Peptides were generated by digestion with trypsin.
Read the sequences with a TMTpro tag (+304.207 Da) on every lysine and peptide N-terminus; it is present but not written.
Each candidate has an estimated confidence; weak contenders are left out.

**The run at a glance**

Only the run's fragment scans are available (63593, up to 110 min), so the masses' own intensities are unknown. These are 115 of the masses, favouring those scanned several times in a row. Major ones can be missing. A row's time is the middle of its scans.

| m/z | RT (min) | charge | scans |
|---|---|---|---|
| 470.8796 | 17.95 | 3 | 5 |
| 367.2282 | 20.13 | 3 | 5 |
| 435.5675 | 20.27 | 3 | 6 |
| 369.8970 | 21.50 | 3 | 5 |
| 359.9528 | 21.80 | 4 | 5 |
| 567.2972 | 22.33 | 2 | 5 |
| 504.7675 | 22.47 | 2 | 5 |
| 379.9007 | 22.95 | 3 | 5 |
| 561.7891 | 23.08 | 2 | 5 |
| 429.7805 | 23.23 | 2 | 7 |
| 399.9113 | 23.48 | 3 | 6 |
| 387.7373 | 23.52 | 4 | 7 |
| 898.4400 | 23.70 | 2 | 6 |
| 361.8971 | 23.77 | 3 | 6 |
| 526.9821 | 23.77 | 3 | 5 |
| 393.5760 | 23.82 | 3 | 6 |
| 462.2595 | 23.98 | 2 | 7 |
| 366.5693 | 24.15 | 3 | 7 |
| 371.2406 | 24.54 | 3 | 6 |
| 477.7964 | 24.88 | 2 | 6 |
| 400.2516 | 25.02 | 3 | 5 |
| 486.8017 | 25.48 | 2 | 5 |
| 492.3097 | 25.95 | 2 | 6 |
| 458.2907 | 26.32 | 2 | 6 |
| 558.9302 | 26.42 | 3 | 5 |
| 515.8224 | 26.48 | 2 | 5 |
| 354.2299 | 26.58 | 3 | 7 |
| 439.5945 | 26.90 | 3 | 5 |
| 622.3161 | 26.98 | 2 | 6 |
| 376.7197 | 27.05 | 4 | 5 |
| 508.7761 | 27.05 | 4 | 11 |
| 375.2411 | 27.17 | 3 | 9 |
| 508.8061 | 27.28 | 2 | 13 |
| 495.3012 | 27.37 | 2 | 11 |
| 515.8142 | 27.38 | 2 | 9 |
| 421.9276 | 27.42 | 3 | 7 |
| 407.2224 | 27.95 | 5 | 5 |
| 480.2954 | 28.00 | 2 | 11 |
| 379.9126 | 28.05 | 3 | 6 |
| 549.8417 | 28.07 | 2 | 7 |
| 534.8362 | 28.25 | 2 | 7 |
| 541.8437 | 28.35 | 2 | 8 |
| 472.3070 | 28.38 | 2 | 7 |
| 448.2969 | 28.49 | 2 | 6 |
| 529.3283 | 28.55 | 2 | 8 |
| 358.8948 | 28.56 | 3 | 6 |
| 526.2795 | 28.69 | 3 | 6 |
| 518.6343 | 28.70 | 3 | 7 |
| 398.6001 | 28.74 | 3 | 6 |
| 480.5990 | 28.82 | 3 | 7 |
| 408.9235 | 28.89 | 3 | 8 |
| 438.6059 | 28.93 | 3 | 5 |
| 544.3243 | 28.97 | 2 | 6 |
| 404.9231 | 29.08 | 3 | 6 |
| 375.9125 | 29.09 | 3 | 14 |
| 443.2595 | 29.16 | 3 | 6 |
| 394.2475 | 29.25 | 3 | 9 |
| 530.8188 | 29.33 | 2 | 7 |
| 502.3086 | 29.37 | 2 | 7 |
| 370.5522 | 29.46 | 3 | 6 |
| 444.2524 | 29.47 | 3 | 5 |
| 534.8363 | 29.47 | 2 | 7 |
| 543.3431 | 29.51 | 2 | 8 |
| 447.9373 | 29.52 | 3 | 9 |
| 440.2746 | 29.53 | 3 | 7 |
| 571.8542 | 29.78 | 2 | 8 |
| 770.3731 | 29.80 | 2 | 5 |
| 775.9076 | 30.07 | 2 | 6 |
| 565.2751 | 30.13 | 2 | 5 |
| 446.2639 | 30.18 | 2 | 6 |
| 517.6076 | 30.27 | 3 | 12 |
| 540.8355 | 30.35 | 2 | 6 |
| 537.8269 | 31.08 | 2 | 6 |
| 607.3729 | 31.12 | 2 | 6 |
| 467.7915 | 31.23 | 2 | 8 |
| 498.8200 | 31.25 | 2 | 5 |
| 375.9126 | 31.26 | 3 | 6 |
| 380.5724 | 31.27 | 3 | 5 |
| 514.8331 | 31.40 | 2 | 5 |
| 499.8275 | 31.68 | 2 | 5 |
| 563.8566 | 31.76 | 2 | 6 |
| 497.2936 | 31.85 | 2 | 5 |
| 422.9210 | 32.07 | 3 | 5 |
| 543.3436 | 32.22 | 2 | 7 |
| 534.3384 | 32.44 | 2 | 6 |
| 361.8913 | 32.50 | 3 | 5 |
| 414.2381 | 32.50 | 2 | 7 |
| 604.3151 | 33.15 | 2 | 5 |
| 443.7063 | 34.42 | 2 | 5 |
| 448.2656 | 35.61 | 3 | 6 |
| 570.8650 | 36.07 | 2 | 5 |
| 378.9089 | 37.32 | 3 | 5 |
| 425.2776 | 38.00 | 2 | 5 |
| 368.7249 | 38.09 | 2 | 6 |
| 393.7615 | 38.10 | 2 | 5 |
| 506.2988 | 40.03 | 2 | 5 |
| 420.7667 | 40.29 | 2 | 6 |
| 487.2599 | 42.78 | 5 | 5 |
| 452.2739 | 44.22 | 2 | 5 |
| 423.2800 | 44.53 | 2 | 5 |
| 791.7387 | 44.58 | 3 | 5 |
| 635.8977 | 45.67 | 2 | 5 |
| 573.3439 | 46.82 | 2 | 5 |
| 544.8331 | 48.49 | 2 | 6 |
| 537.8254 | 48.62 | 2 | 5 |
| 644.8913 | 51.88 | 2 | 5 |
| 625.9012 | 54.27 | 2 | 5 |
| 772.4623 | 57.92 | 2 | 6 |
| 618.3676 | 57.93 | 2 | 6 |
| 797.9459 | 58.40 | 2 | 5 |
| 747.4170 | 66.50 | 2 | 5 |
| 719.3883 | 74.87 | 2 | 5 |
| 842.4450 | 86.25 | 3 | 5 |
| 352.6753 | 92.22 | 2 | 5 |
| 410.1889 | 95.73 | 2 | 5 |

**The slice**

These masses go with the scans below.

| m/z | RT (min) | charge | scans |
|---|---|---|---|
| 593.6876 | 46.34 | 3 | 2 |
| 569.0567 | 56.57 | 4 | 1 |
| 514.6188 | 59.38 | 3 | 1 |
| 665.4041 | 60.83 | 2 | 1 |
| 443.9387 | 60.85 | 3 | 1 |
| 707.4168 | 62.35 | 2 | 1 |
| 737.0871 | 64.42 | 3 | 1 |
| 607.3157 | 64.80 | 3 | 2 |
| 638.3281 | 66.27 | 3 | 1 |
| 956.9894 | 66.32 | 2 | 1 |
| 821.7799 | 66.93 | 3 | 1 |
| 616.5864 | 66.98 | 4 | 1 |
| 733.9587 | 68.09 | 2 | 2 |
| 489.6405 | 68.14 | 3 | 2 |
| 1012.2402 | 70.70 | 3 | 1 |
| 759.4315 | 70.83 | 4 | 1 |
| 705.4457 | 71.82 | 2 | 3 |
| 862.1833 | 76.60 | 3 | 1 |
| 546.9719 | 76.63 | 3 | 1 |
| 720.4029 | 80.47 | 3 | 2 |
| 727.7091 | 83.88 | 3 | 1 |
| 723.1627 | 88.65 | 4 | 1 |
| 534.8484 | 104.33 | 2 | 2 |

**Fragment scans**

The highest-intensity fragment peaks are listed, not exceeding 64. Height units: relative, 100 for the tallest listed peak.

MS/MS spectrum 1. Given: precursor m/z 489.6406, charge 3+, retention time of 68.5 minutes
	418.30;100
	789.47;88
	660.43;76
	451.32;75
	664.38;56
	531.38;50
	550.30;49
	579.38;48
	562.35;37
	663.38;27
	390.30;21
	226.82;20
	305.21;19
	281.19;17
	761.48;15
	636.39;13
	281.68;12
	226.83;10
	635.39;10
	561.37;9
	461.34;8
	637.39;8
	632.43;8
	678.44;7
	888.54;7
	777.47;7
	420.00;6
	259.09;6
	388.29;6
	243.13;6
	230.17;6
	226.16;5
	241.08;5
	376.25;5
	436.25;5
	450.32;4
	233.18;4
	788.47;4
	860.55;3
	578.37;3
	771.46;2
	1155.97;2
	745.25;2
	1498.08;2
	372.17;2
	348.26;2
Peak identities: 451.32 is y1, 226.16 is y1^2, 579.38 is y2, 678.44 is y3, 418.30 is b1, 531.38 is b2, 660.43 is b3, 789.47 is b4, 888.54 is b5, 561.37 is y2-H2O, 562.35 is y2-NH3, 281.68 is y2-NH3^2, 771.46 is b4-H2O, 390.30 is a1, 632.43 is a3, 761.48 is a4, 860.55 is a5, 241.08 is int EE-H2O, 243.13 is int LE, 259.09 is int EE, 372.17 is int LEE, 305.21 is whole tag
Hits:
* LLEEVQK (highly likely)

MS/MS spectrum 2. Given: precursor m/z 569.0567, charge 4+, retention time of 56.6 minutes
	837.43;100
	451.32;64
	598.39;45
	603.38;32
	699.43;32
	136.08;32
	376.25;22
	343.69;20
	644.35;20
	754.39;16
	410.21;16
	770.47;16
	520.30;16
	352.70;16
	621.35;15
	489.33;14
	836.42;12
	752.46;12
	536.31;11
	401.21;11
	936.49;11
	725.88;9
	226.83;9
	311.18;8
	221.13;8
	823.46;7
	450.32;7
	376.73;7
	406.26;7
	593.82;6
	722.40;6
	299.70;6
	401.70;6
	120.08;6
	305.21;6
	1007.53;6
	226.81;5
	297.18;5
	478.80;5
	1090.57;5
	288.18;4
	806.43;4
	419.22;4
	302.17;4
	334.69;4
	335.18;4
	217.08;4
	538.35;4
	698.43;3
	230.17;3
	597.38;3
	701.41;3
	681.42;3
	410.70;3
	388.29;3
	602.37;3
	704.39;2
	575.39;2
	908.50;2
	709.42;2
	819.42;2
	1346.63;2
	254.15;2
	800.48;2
Peak identities: 451.32 is y1, 538.35 is y2, 701.41 is y3, 800.48 is y4, 478.80 is y5^2, 536.31 is y6^2, 593.82 is y7^2, 644.35 is y8^2, 725.88 is y9^2, 754.39 is y10^2, 376.25 is b1, 489.33 is b2, 603.38 is b3, 823.46 is b5, 806.43 is b5-NH3, 575.39 is a3, 136.08 is immonium Y, 305.21 is whole tag
Hits:
* AINYGYTDDRVYSK (almost certain)
Looks chimeric with: TNTTDVATFK, charge 3, m/z 569.32; its peaks: 520.30 is b2, 598.39 is y2, 621.35 is b3, 699.43 is y3, 722.40 is b4, 770.47 is y4, 837.43 is b5, 936.49 is b6, 1007.53 is b7

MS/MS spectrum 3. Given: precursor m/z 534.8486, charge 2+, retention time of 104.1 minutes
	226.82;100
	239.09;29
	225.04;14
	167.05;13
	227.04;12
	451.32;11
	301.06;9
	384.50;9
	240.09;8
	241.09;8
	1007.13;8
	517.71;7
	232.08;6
Peak identities: -
Hits: none found

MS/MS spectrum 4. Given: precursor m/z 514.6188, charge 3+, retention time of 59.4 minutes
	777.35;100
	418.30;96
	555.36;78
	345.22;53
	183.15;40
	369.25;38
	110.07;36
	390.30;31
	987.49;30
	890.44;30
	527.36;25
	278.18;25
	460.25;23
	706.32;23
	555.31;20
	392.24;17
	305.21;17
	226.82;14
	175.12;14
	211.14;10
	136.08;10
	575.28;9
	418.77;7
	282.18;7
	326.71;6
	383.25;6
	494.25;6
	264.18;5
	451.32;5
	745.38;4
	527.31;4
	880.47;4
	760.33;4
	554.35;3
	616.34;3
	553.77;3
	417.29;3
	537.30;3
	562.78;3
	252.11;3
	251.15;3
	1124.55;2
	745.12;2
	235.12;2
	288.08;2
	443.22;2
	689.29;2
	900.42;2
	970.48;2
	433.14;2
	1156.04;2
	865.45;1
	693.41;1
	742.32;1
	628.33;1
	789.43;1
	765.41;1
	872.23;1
Peak identities: 175.12 is y1, 345.22 is y3, 460.25 is y4, 575.28 is y5, 706.32 is y6, 777.35 is y7, 890.44 is y8, 987.49 is y9, 494.25 is y9^2, 1124.55 is y10, 562.78 is y10^2, 418.30 is b1, 555.36 is b2, 278.18 is b2^2, 326.71 is b3^2, 383.25 is b4^2, 418.77 is b5^2, 443.22 is y4-NH3, 689.29 is y6-NH3, 760.33 is y7-NH3, 553.77 is y10-H2O^2, 390.30 is a1, 527.36 is a2, 183.15 is int PI-CO, 211.14 is int PI, 235.12 is int HP, 282.18 is int PIA, 288.08 is int DDG, 433.14 is int AMDD, 110.07 is immonium H, 305.21 is whole tag
Hits:
* IHPIAMDDGLR (almost certain)

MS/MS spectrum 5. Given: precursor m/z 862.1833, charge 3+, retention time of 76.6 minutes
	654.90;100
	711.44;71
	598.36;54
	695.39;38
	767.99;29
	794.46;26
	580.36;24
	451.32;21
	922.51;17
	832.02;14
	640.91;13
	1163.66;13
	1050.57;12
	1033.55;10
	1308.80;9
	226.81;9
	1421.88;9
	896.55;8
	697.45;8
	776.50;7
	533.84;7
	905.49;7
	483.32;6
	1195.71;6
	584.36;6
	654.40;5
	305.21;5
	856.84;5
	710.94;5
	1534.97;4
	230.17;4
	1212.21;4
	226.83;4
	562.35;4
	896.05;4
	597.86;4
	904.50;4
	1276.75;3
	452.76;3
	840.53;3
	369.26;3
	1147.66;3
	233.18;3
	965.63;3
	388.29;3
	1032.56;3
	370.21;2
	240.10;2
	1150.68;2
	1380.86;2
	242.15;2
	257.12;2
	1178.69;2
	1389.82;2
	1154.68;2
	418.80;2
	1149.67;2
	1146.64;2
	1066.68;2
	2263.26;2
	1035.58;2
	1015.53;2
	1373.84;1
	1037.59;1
Peak identities: 451.32 is y1, 580.36 is y2, 695.39 is y3, 794.46 is y4, 922.51 is y5, 1050.57 is y6, 1163.66 is y7, 1276.75 is y8, 1389.82 is y9, 369.26 is b1^2, 418.80 is b2^2, 965.63 is b3, 483.32 is b3^2, 1066.68 is b4, 533.84 is b4^2, 1195.71 is b5, 598.36 is b5^2, 1308.80 is b6, 654.90 is b6^2, 1421.88 is b7, 711.44 is b7^2, 1534.97 is b8, 767.99 is b8^2, 832.02 is b9^2, 896.05 is b10^2, 562.35 is y2-H2O, 904.50 is y5-H2O, 905.49 is y5-NH3, 452.76 is y5-H2O^2, 1032.56 is y6-H2O, 1033.55 is y6-NH3, 1146.64 is y7-NH3, 1178.69 is b5-NH3, 242.15 is int LQ, 257.12 is int QQ, 370.21 is int LQQ, 305.21 is whole tag, 896.55 is b10^2 M+1
Hits:
* KVETELILQQVDEK (almost certain)

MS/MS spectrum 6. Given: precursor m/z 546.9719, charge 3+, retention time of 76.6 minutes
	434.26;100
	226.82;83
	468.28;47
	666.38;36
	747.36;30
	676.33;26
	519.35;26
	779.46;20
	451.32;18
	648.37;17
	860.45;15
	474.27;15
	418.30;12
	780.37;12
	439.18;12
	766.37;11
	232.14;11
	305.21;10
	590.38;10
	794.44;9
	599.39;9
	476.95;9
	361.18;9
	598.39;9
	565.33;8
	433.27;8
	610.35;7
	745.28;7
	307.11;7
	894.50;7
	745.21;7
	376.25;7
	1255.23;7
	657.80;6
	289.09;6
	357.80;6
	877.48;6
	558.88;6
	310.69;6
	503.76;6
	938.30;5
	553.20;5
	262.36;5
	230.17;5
Peak identities: 232.14 is y2, 361.18 is y3, 474.27 is y4, 676.33 is y6, 747.36 is y7, 860.45 is y8, 468.28 is b1, 565.33 is b2, 666.38 is b3, 779.46 is b4, 648.37 is b3-H2O, 305.21 is whole tag
Hits:
* YPTILASDLEGR (almost certain)

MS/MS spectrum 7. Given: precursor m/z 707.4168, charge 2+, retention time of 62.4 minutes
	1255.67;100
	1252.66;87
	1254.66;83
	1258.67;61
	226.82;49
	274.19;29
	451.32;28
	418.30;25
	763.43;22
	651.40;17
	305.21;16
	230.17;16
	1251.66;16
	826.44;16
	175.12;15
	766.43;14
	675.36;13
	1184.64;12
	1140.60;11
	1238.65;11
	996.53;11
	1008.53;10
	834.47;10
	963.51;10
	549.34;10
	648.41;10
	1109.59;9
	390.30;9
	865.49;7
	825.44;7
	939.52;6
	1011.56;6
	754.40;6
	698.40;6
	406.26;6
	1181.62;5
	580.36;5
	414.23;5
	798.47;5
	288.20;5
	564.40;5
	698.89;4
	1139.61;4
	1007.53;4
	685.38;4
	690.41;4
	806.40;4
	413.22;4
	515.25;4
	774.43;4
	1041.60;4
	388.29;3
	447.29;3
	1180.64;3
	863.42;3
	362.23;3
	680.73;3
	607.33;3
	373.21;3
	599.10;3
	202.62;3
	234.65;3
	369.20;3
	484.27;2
Peak identities: 451.32 is y1, 580.36 is y2, 651.40 is y3, 766.43 is y4, 865.49 is y5, 996.53 is y6, 418.30 is b1, 549.34 is b2, 648.41 is b3, 763.43 is b4, 834.47 is b5, 963.51 is b6, 390.30 is a1, 305.21 is whole tag
Hits:
* LMVDAEK (almost certain)
Looks chimeric with: SPADMGTTMQSM[+15.9949]LK, charge 3, m/z 708.03; its peaks: 564.40 is y2, 675.36 is b4, 798.47 is y4, 806.40 is b5, 863.42 is b6

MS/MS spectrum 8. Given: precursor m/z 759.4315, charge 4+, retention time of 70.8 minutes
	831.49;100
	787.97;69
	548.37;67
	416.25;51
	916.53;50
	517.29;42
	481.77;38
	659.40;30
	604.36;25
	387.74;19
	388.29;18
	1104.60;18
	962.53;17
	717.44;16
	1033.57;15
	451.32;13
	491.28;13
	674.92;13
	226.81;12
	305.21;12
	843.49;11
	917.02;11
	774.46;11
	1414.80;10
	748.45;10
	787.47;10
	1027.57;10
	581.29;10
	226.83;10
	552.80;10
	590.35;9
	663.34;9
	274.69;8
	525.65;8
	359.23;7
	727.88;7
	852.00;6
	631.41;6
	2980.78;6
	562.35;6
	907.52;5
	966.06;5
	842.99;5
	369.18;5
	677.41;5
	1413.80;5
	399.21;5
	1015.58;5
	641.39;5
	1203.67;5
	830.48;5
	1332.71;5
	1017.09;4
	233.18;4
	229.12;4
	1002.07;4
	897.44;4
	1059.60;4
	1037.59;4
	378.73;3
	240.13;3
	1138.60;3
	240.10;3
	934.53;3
Peak identities: 451.32 is y1, 548.37 is y2, 274.69 is y2^2, 677.41 is y3, 748.45 is y4, 916.53 is y6, 674.92 is y7^2, 787.97 is y9^2, 525.65 is y9^3, 852.00 is y10^2, 966.06 is y12^2, 491.28 is b2, 604.36 is b3, 717.44 is b4, 774.46 is b5, 831.49 is b6, 962.53 is b7, 1033.57 is b8, 1104.60 is b9, 1203.67 is b10, 1332.71 is b11, 659.40 is y3-H2O, 842.99 is y10-H2O^2, 843.49 is y10-NH3^2, 907.52 is y11-H2O^2, 934.53 is a7, 229.12 is int VE, 240.13 is int PAA, 369.18 is int PAAQ[+0.9840], 305.21 is whole tag
Hits:
* GEILGGMAAVEQPEKPAAQ[+0.9840]PK (almost certain)

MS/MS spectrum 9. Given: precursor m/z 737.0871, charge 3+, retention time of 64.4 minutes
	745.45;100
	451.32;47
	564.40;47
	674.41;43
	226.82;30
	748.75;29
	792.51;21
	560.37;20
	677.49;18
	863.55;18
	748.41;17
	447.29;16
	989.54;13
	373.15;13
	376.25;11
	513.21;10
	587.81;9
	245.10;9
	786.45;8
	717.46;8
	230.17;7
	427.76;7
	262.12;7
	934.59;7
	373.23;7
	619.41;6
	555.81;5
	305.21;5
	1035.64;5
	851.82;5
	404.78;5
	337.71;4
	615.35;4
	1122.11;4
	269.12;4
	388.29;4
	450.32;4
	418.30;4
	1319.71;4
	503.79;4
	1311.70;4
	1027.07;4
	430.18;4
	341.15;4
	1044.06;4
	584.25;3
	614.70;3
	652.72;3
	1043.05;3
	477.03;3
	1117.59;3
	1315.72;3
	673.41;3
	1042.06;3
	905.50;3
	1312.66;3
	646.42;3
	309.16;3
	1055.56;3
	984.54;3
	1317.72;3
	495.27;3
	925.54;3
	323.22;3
Peak identities: 451.32 is y1, 564.40 is y2, 677.49 is y3, 792.51 is y4, 863.55 is y5, 934.59 is y6, 1035.64 is y7, 376.25 is b1, 447.29 is b2, 560.37 is b3, 674.41 is b4, 745.45 is b5, 989.54 is b7, 1117.59 is b8, 925.54 is b7-CH4SO, 646.42 is a4, 717.46 is a5, 245.10 is int PM[+15.9949], 373.15 is int PM[+15.9949]Q, 430.18 is int NAPM[+15.9949], 305.21 is whole tag
Hits:
* AAINAPM[+15.9949]QGTAADIIK (almost certain)

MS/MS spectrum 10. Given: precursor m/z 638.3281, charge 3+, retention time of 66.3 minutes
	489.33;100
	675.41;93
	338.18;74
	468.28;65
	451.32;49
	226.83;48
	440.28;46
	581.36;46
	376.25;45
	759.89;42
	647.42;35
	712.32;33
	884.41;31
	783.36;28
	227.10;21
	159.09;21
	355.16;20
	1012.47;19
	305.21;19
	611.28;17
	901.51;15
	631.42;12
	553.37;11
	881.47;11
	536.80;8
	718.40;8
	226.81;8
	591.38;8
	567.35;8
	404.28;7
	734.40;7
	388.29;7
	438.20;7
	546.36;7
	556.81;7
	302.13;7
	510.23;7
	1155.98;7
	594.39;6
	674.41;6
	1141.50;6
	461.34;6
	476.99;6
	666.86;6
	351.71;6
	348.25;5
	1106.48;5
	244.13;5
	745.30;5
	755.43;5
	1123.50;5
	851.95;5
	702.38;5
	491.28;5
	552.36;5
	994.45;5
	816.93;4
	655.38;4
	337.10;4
Peak identities: 338.18 is y2, 510.23 is y4, 611.28 is y5, 712.32 is y6, 783.36 is y7, 884.41 is y8, 1012.47 is y9, 1141.50 is y10, 376.25 is b1, 489.33 is b2, 675.41 is b3, 901.51 is b5, 994.45 is y9-H2O, 1123.50 is y10-H2O, 348.25 is a1, 461.34 is a2, 647.42 is a3, 227.10 is int PE, 355.16 is int PEQ, 159.09 is immonium W, 305.21 is whole tag
Hits:
* ALWPEQTATTGDYR (almost certain)

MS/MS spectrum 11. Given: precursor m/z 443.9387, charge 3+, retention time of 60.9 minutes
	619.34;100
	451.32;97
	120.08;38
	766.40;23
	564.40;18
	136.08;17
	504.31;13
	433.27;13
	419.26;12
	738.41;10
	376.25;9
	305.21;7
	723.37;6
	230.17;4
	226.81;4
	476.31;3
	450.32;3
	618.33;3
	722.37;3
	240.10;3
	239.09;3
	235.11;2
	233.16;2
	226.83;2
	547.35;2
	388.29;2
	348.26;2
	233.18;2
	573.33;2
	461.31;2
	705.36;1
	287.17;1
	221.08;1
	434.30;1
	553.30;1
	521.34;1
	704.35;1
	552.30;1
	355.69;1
Peak identities: 451.32 is y1, 564.40 is y2, 376.25 is b1, 433.27 is b2, 504.31 is b3, 619.34 is b4, 766.40 is b5, 434.30 is y1-NH3, 348.26 is a1, 476.31 is a3, 738.41 is a5, 120.08 is immonium F, 305.21 is whole tag
Hits:
* AGADFIK (almost certain)

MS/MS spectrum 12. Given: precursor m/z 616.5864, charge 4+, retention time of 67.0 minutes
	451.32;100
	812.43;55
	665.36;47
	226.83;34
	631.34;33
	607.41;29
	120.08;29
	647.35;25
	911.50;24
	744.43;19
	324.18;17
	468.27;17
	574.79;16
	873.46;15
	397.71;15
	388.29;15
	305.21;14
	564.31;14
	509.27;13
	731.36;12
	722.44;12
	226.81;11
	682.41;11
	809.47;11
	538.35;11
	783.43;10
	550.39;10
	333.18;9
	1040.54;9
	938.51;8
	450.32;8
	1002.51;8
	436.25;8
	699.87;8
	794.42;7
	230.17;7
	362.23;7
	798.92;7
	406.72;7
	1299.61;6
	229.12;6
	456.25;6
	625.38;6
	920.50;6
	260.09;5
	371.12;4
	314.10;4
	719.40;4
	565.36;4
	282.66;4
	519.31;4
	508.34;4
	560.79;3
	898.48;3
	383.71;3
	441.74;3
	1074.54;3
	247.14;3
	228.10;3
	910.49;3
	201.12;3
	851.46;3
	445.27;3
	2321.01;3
Peak identities: 451.32 is y1, 538.35 is y2, 625.38 is y3, 682.41 is y4, 898.48 is y6, 468.27 is b1, 631.34 is b2, 744.43 is b3, 873.46 is b4, 1002.51 is b5, 783.43 is b7^2, 383.71 is y5-NH3^2, 851.46 is y10-H2O^2, 305.21 is whole tag
Hits:
* YYLEEMKDTGSSK (almost certain)

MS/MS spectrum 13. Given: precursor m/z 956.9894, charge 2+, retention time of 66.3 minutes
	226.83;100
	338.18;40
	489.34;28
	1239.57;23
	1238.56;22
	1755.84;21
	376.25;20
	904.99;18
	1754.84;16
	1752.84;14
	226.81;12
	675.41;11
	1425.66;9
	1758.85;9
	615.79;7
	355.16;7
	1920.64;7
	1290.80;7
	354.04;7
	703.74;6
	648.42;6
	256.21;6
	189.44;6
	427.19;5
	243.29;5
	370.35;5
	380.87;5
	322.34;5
The same neutral mass as scan 10, in a different charge state and at about the same time. Recurring here: that scan's b1, b2, b3 and y2.
Peak identities: 338.18 is y2, 1238.56 is y11, 376.25 is b1, 489.34 is b2, 675.41 is b3, 355.16 is int PEQ, 1239.57 is y11 M+1
Hits:
* ALWPEQTATTGDYR (highly likely)

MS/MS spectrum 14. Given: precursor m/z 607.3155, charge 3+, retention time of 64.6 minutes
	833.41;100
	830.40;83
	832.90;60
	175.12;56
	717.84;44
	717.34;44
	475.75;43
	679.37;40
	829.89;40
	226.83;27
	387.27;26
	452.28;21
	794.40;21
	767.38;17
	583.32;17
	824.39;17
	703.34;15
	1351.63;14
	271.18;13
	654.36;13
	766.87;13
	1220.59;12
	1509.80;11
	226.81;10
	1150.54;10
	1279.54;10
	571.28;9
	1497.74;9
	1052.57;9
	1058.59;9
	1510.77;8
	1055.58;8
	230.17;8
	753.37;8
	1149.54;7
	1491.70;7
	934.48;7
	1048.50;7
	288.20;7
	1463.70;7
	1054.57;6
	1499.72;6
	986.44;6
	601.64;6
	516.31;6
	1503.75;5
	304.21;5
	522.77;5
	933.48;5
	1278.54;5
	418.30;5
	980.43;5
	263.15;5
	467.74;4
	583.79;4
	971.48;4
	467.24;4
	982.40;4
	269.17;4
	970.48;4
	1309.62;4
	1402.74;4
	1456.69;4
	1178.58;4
Peak identities: 175.12 is y1, 288.20 is y2, 387.27 is y3, 516.31 is y4, 679.37 is y5, 794.40 is y6, 475.75 is y7^2, 583.79 is y9^2, 452.28 is b1, 583.32 is b2, 654.36 is b3, 571.28 is b7^2, 717.34 is b9^2, 766.87 is b10^2, 271.18 is y2-NH3, 933.48 is y7-NH3, 467.24 is y7-NH3^2, 1048.50 is y8-NH3, 1149.54 is y9-NH3, 1220.59 is y10-NH3, 1351.63 is y11-NH3, 601.64 is precursor-NH3^3, 467.74 is y7-NH3^2 M+1, 717.84 is b9^2 M+1, 767.38 is b10^2 M+1, 1150.54 is y9-NH3 M+1
Hits:
* FMATDRDYEVLR (almost certain)

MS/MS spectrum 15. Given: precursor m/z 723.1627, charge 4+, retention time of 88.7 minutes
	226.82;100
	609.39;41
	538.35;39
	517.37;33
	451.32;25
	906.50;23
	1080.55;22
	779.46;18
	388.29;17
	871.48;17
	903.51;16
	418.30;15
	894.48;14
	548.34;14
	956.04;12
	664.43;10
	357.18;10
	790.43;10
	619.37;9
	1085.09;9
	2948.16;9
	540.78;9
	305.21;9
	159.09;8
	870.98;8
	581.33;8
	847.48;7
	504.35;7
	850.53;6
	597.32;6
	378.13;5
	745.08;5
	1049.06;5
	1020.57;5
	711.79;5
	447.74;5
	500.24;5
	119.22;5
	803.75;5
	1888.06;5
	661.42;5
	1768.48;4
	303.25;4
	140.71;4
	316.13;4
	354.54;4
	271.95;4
Peak identities: 451.32 is y1, 538.35 is y2, 609.39 is y3, 850.53 is y6, 418.30 is b1, 517.37 is b2, 664.43 is b3, 779.46 is b4, 894.48 is b5, 1080.55 is b7, 870.98 is b10^2, 906.50 is b11^2, 956.04 is b12^2, 1049.06 is b14^2, 357.18 is int AVEG, 378.13 is int FDD, 504.35 is int KA, 548.34 is int DK, 619.37 is int DKA, 661.42 is int LDK, 305.21 is whole tag
Hits:
* IVFDDADLDKAVEGALASK (almost certain)

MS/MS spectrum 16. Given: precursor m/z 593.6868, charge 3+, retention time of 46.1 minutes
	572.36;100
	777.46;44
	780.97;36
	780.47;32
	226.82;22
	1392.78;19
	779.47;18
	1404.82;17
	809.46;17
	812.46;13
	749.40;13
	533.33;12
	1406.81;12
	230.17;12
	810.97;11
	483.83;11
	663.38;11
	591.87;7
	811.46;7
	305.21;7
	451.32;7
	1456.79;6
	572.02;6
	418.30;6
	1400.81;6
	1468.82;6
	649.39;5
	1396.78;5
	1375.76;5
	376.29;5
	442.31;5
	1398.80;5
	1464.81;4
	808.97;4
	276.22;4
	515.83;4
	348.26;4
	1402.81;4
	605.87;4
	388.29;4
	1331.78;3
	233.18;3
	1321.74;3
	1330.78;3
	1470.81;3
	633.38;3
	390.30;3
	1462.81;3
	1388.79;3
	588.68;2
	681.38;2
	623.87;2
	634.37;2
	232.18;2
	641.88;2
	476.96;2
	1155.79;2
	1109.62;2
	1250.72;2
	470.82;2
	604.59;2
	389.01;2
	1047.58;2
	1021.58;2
Peak identities: 451.32 is y1, 442.31 is y2^2, 515.83 is y3^2, 623.87 is y5^2, 681.38 is y6^2, 418.30 is b1, 533.33 is b2, 634.37 is b3, 749.40 is b4, 483.83 is y3-CH4SO^2, 591.87 is y5-CH4SO^2, 649.39 is y6-CH4SO^2, 390.30 is a1, 572.36 is precursor-CH4SO^3, 305.21 is whole tag
Hits:
* LDTDM[+15.9949]KK (highly likely)

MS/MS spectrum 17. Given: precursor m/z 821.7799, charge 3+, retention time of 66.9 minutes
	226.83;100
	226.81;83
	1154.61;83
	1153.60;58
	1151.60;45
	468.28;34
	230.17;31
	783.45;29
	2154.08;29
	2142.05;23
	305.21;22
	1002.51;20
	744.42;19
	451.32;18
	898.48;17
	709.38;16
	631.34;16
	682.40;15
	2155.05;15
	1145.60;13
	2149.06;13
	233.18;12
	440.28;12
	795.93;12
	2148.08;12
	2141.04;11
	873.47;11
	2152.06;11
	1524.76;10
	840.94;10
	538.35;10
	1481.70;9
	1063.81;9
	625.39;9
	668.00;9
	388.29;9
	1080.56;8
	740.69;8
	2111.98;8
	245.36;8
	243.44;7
Same neutral mass as scan 12, at another charge and at about the same time. The peaks in common include that scan's b3, b4, b5, y1, y2, y3, y4 and y6.
Peak identities: 451.32 is y1, 538.35 is y2, 625.39 is y3, 682.40 is y4, 783.45 is y5, 898.48 is y6, 795.93 is y9^2, 468.28 is b1, 631.34 is b2, 744.42 is b3, 873.47 is b4, 1002.51 is b5, 840.94 is b8^2, 440.28 is a1, 305.21 is whole tag
Hits:
* YYLEEMKDTGSSK (almost certain)

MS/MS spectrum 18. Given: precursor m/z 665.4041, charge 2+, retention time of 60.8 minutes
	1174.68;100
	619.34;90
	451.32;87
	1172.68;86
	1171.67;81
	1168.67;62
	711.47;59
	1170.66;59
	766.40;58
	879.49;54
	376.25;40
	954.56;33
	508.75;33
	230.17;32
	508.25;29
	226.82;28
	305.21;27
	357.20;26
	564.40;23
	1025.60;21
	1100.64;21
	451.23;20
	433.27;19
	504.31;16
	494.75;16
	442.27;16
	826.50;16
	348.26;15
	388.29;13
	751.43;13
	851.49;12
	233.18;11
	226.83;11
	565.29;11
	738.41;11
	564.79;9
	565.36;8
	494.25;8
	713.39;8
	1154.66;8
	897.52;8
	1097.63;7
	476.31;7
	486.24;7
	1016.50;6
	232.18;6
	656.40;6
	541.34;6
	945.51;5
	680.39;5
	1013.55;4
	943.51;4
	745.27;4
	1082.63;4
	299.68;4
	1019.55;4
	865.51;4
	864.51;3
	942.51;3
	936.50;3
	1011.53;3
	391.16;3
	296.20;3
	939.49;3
Same neutral mass as scan 11, in a different charge state and at about the same time. Shared peaks include that scan's b1, b2, b3, b4, b5, y1 and y2.
Peak identities: 451.32 is y1, 564.40 is y2, 711.47 is y3, 826.50 is y4, 954.56 is y6, 376.25 is b1, 433.27 is b2, 504.31 is b3, 619.34 is b4, 766.40 is b5, 879.49 is b6, 348.26 is a1, 476.31 is a3, 738.41 is a5, 851.49 is a6, 656.40 is precursor-H2O^2, 391.16 is int GADF, 305.21 is whole tag
Hits:
* AGADFIK (almost certain)
Looks chimeric with: HVGDMGNLIADNK, charge 3, m/z 664.70; its peaks: 541.34 is b2, 565.36 is y2, 680.39 is y3, 713.39 is b4, 751.43 is y4, 864.51 is y5

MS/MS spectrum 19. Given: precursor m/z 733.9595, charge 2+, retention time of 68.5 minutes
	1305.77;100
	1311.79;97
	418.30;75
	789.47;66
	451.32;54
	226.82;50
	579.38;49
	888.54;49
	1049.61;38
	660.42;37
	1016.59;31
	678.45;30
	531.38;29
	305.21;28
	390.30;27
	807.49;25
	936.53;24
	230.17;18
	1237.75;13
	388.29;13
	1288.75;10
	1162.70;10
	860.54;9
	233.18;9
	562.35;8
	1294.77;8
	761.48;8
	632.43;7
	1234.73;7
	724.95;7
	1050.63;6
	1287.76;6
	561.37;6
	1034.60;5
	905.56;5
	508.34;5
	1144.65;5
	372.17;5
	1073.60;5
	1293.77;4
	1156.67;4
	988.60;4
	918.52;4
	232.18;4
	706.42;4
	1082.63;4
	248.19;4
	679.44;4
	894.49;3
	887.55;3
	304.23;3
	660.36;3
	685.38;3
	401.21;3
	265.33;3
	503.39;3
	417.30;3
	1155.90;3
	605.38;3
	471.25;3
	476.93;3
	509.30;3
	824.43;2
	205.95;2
Same neutral mass as scan 1, in a different charge state and at about the same time. Shared peaks include that scan's b1, b2, b3, b4, b5, y1, y2 and y3.
Peak identities: 451.32 is y1, 579.38 is y2, 678.45 is y3, 807.49 is y4, 936.53 is y5, 1049.61 is y6, 418.30 is b1, 531.38 is b2, 660.42 is b3, 789.47 is b4, 888.54 is b5, 1016.59 is b6, 561.37 is y2-H2O, 562.35 is y2-NH3, 918.52 is y5-H2O, 390.30 is a1, 503.39 is a2, 632.43 is a3, 761.48 is a4, 860.54 is a5, 988.60 is a6, 724.95 is precursor-H2O^2, 372.17 is int LEE, 471.25 is int LEEV, 305.21 is whole tag
Hits:
* LLEEVQK (almost certain)

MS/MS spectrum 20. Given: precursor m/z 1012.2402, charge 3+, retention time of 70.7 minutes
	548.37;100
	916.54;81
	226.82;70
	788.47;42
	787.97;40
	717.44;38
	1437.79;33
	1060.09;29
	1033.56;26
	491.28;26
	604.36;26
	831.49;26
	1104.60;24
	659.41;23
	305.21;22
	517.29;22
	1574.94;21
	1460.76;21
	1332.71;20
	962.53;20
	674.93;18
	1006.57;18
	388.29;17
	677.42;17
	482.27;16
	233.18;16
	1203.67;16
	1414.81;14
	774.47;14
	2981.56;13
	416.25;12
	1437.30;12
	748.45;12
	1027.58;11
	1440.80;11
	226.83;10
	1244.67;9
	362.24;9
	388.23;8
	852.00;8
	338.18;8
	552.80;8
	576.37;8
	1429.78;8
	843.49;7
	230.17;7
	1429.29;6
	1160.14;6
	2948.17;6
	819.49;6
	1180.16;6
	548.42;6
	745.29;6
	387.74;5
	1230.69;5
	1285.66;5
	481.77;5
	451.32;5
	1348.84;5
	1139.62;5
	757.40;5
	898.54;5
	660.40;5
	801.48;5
The same neutral mass as scan 8, at another charge and at about the same time. Shared peaks include scan 8's y1, y2, y3, y4, y6, y7^2, y9^2 and y10^2.
Peak identities: 451.32 is y1, 548.37 is y2, 677.42 is y3, 748.45 is y4, 819.49 is y5, 916.54 is y6, 1348.84 is y7, 674.93 is y7^2, 1574.94 is y9, 787.97 is y9^2, 852.00 is y10^2, 362.24 is b1, 491.28 is b2, 604.36 is b3, 717.44 is b4, 774.47 is b5, 831.49 is b6, 962.53 is b7, 1033.56 is b8, 1104.60 is b9, 1203.67 is b10, 1332.71 is b11, 1460.76 is b12, 1060.09 is b15^2, 659.41 is y3-H2O, 843.49 is y10-NH3^2, 576.37 is a3, 1006.57 is precursor-NH3^3, 305.21 is whole tag, 788.47 is y9^2 M+1
Hits:
* GEILGGMAAVEQPEKPAAQ[+0.9840]PK (almost certain)

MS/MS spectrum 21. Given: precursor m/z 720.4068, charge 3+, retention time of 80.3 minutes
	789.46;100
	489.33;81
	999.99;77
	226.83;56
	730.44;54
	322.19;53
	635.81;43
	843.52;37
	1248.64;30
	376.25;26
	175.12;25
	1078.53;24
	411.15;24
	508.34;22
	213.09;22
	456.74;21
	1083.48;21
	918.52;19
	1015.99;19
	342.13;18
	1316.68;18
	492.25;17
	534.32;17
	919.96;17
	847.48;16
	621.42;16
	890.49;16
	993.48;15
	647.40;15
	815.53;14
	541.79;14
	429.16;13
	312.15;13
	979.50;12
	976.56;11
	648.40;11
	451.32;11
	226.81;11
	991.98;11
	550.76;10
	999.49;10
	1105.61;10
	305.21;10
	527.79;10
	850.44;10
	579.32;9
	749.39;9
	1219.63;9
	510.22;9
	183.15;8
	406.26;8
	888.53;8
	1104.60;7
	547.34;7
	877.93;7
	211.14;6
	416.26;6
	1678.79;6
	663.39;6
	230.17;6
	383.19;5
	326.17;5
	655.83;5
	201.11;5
Peak identities: 175.12 is y1, 416.26 is y3, 579.32 is y4, 789.46 is y6, 888.53 is y7, 1104.60 is y9, 1219.63 is y10, 1316.68 is y11, 376.25 is b1, 489.33 is b2, 730.44 is b5, 843.52 is b6, 815.53 is a6, 326.17 is int IPD, 342.13 is int PDE, 383.19 is int GIPD, 429.16 is int PDES, 305.21 is whole tag, 1105.61 is y9 M+1
Hits:
* AIPSGIPDESVPLYLQR (almost certain)

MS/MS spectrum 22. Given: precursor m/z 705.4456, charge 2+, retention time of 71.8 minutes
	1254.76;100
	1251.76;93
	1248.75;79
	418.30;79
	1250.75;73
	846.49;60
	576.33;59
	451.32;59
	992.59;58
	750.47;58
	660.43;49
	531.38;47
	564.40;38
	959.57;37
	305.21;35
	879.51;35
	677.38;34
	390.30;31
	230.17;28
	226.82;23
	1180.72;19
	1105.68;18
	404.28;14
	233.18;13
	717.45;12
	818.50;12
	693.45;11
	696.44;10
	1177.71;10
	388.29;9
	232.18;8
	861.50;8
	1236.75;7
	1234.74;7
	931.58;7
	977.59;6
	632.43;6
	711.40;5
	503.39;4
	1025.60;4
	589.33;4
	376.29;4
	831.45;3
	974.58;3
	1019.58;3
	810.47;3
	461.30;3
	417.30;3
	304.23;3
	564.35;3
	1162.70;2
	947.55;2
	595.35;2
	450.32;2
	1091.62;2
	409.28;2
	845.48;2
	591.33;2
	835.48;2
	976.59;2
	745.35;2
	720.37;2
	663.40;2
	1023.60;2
Peak identities: 451.32 is y1, 564.40 is y2, 693.45 is y3, 750.47 is y4, 879.51 is y5, 992.59 is y6, 418.30 is b1, 531.38 is b2, 660.43 is b3, 717.45 is b4, 846.49 is b5, 959.57 is b6, 861.50 is y5-H2O, 974.58 is y6-H2O, 390.30 is a1, 503.39 is a2, 632.43 is a3, 818.50 is a5, 931.58 is a6, 696.44 is precursor-H2O^2, 305.21 is whole tag
Hits:
* LLEGELK (almost certain)

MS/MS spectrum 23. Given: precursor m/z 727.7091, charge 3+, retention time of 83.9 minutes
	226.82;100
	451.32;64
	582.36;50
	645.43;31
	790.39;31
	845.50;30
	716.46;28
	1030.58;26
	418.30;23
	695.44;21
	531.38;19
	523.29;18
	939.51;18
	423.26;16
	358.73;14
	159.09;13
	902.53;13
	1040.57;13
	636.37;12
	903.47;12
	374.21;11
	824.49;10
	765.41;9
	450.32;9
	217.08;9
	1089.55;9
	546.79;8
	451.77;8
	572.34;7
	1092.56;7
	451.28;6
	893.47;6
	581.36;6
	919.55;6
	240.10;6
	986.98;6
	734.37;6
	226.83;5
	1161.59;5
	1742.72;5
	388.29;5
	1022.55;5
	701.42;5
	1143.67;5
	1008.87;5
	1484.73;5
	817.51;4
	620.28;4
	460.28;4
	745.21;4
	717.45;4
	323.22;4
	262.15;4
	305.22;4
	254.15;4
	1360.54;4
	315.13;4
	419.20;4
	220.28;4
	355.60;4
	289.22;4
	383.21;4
Peak identities: 374.21 is y3, 620.28 is y5, 790.39 is y7, 903.47 is y8, 1089.55 is y9, 523.29 is b2, 636.37 is b3, 765.41 is b4, 893.47 is b5, 1092.56 is b7, 159.09 is immonium W, 305.22 is whole tag
Hits:
* AM[+15.9949]LEQQAWIGLMDQAR (almost certain)
Looks chimeric with: IINAEGQLTDELMK, charge 3, m/z 728.41; its peaks: 451.32 is y1, 531.38 is b2, 582.36 is y2, 645.43 is b3, 695.44 is y3, 716.46 is b4, 824.49 is y4, 845.50 is b5, 902.53 is b6, 939.51 is y5, 1030.58 is b7, 1040.57 is y6, 1143.67 is b8

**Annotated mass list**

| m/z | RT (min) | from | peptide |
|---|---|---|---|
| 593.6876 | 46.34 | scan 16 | LDTDM[+15.9949]KK |
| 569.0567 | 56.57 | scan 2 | AINYGYTDDRVYSK |
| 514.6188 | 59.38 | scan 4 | IHPIAMDDGLR |
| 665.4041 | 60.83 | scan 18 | AGADFIK |
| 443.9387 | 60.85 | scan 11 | AGADFIK |
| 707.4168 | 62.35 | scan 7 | LMVDAEK |
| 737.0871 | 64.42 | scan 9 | AAINAPM[+15.9949]QGTAADIIK |
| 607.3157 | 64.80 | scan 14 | FMATDRDYEVLR |
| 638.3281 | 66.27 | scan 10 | ALWPEQTATTGDYR |
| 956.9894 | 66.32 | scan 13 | ALWPEQTATTGDYR |
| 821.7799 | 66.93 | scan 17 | YYLEEMKDTGSSK |
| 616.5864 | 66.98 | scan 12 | YYLEEMKDTGSSK |
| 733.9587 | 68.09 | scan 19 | LLEEVQK |
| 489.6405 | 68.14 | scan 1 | LLEEVQK |
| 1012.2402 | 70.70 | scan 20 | GEILGGMAAVEQPEKPAAQ[+0.9840]PK |
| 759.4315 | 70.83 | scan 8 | GEILGGMAAVEQPEKPAAQ[+0.9840]PK |
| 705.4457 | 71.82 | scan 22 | LLEGELK |
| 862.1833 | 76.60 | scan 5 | KVETELILQQVDEK |
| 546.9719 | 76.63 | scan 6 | YPTILASDLEGR |
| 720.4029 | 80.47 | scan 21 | AIPSGIPDESVPLYLQR |
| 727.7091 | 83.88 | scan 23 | AM[+15.9949]LEQQAWIGLMDQAR |
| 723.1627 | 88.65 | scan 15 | IVFDDADLDKAVEGALASK |
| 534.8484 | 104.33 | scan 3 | not assigned |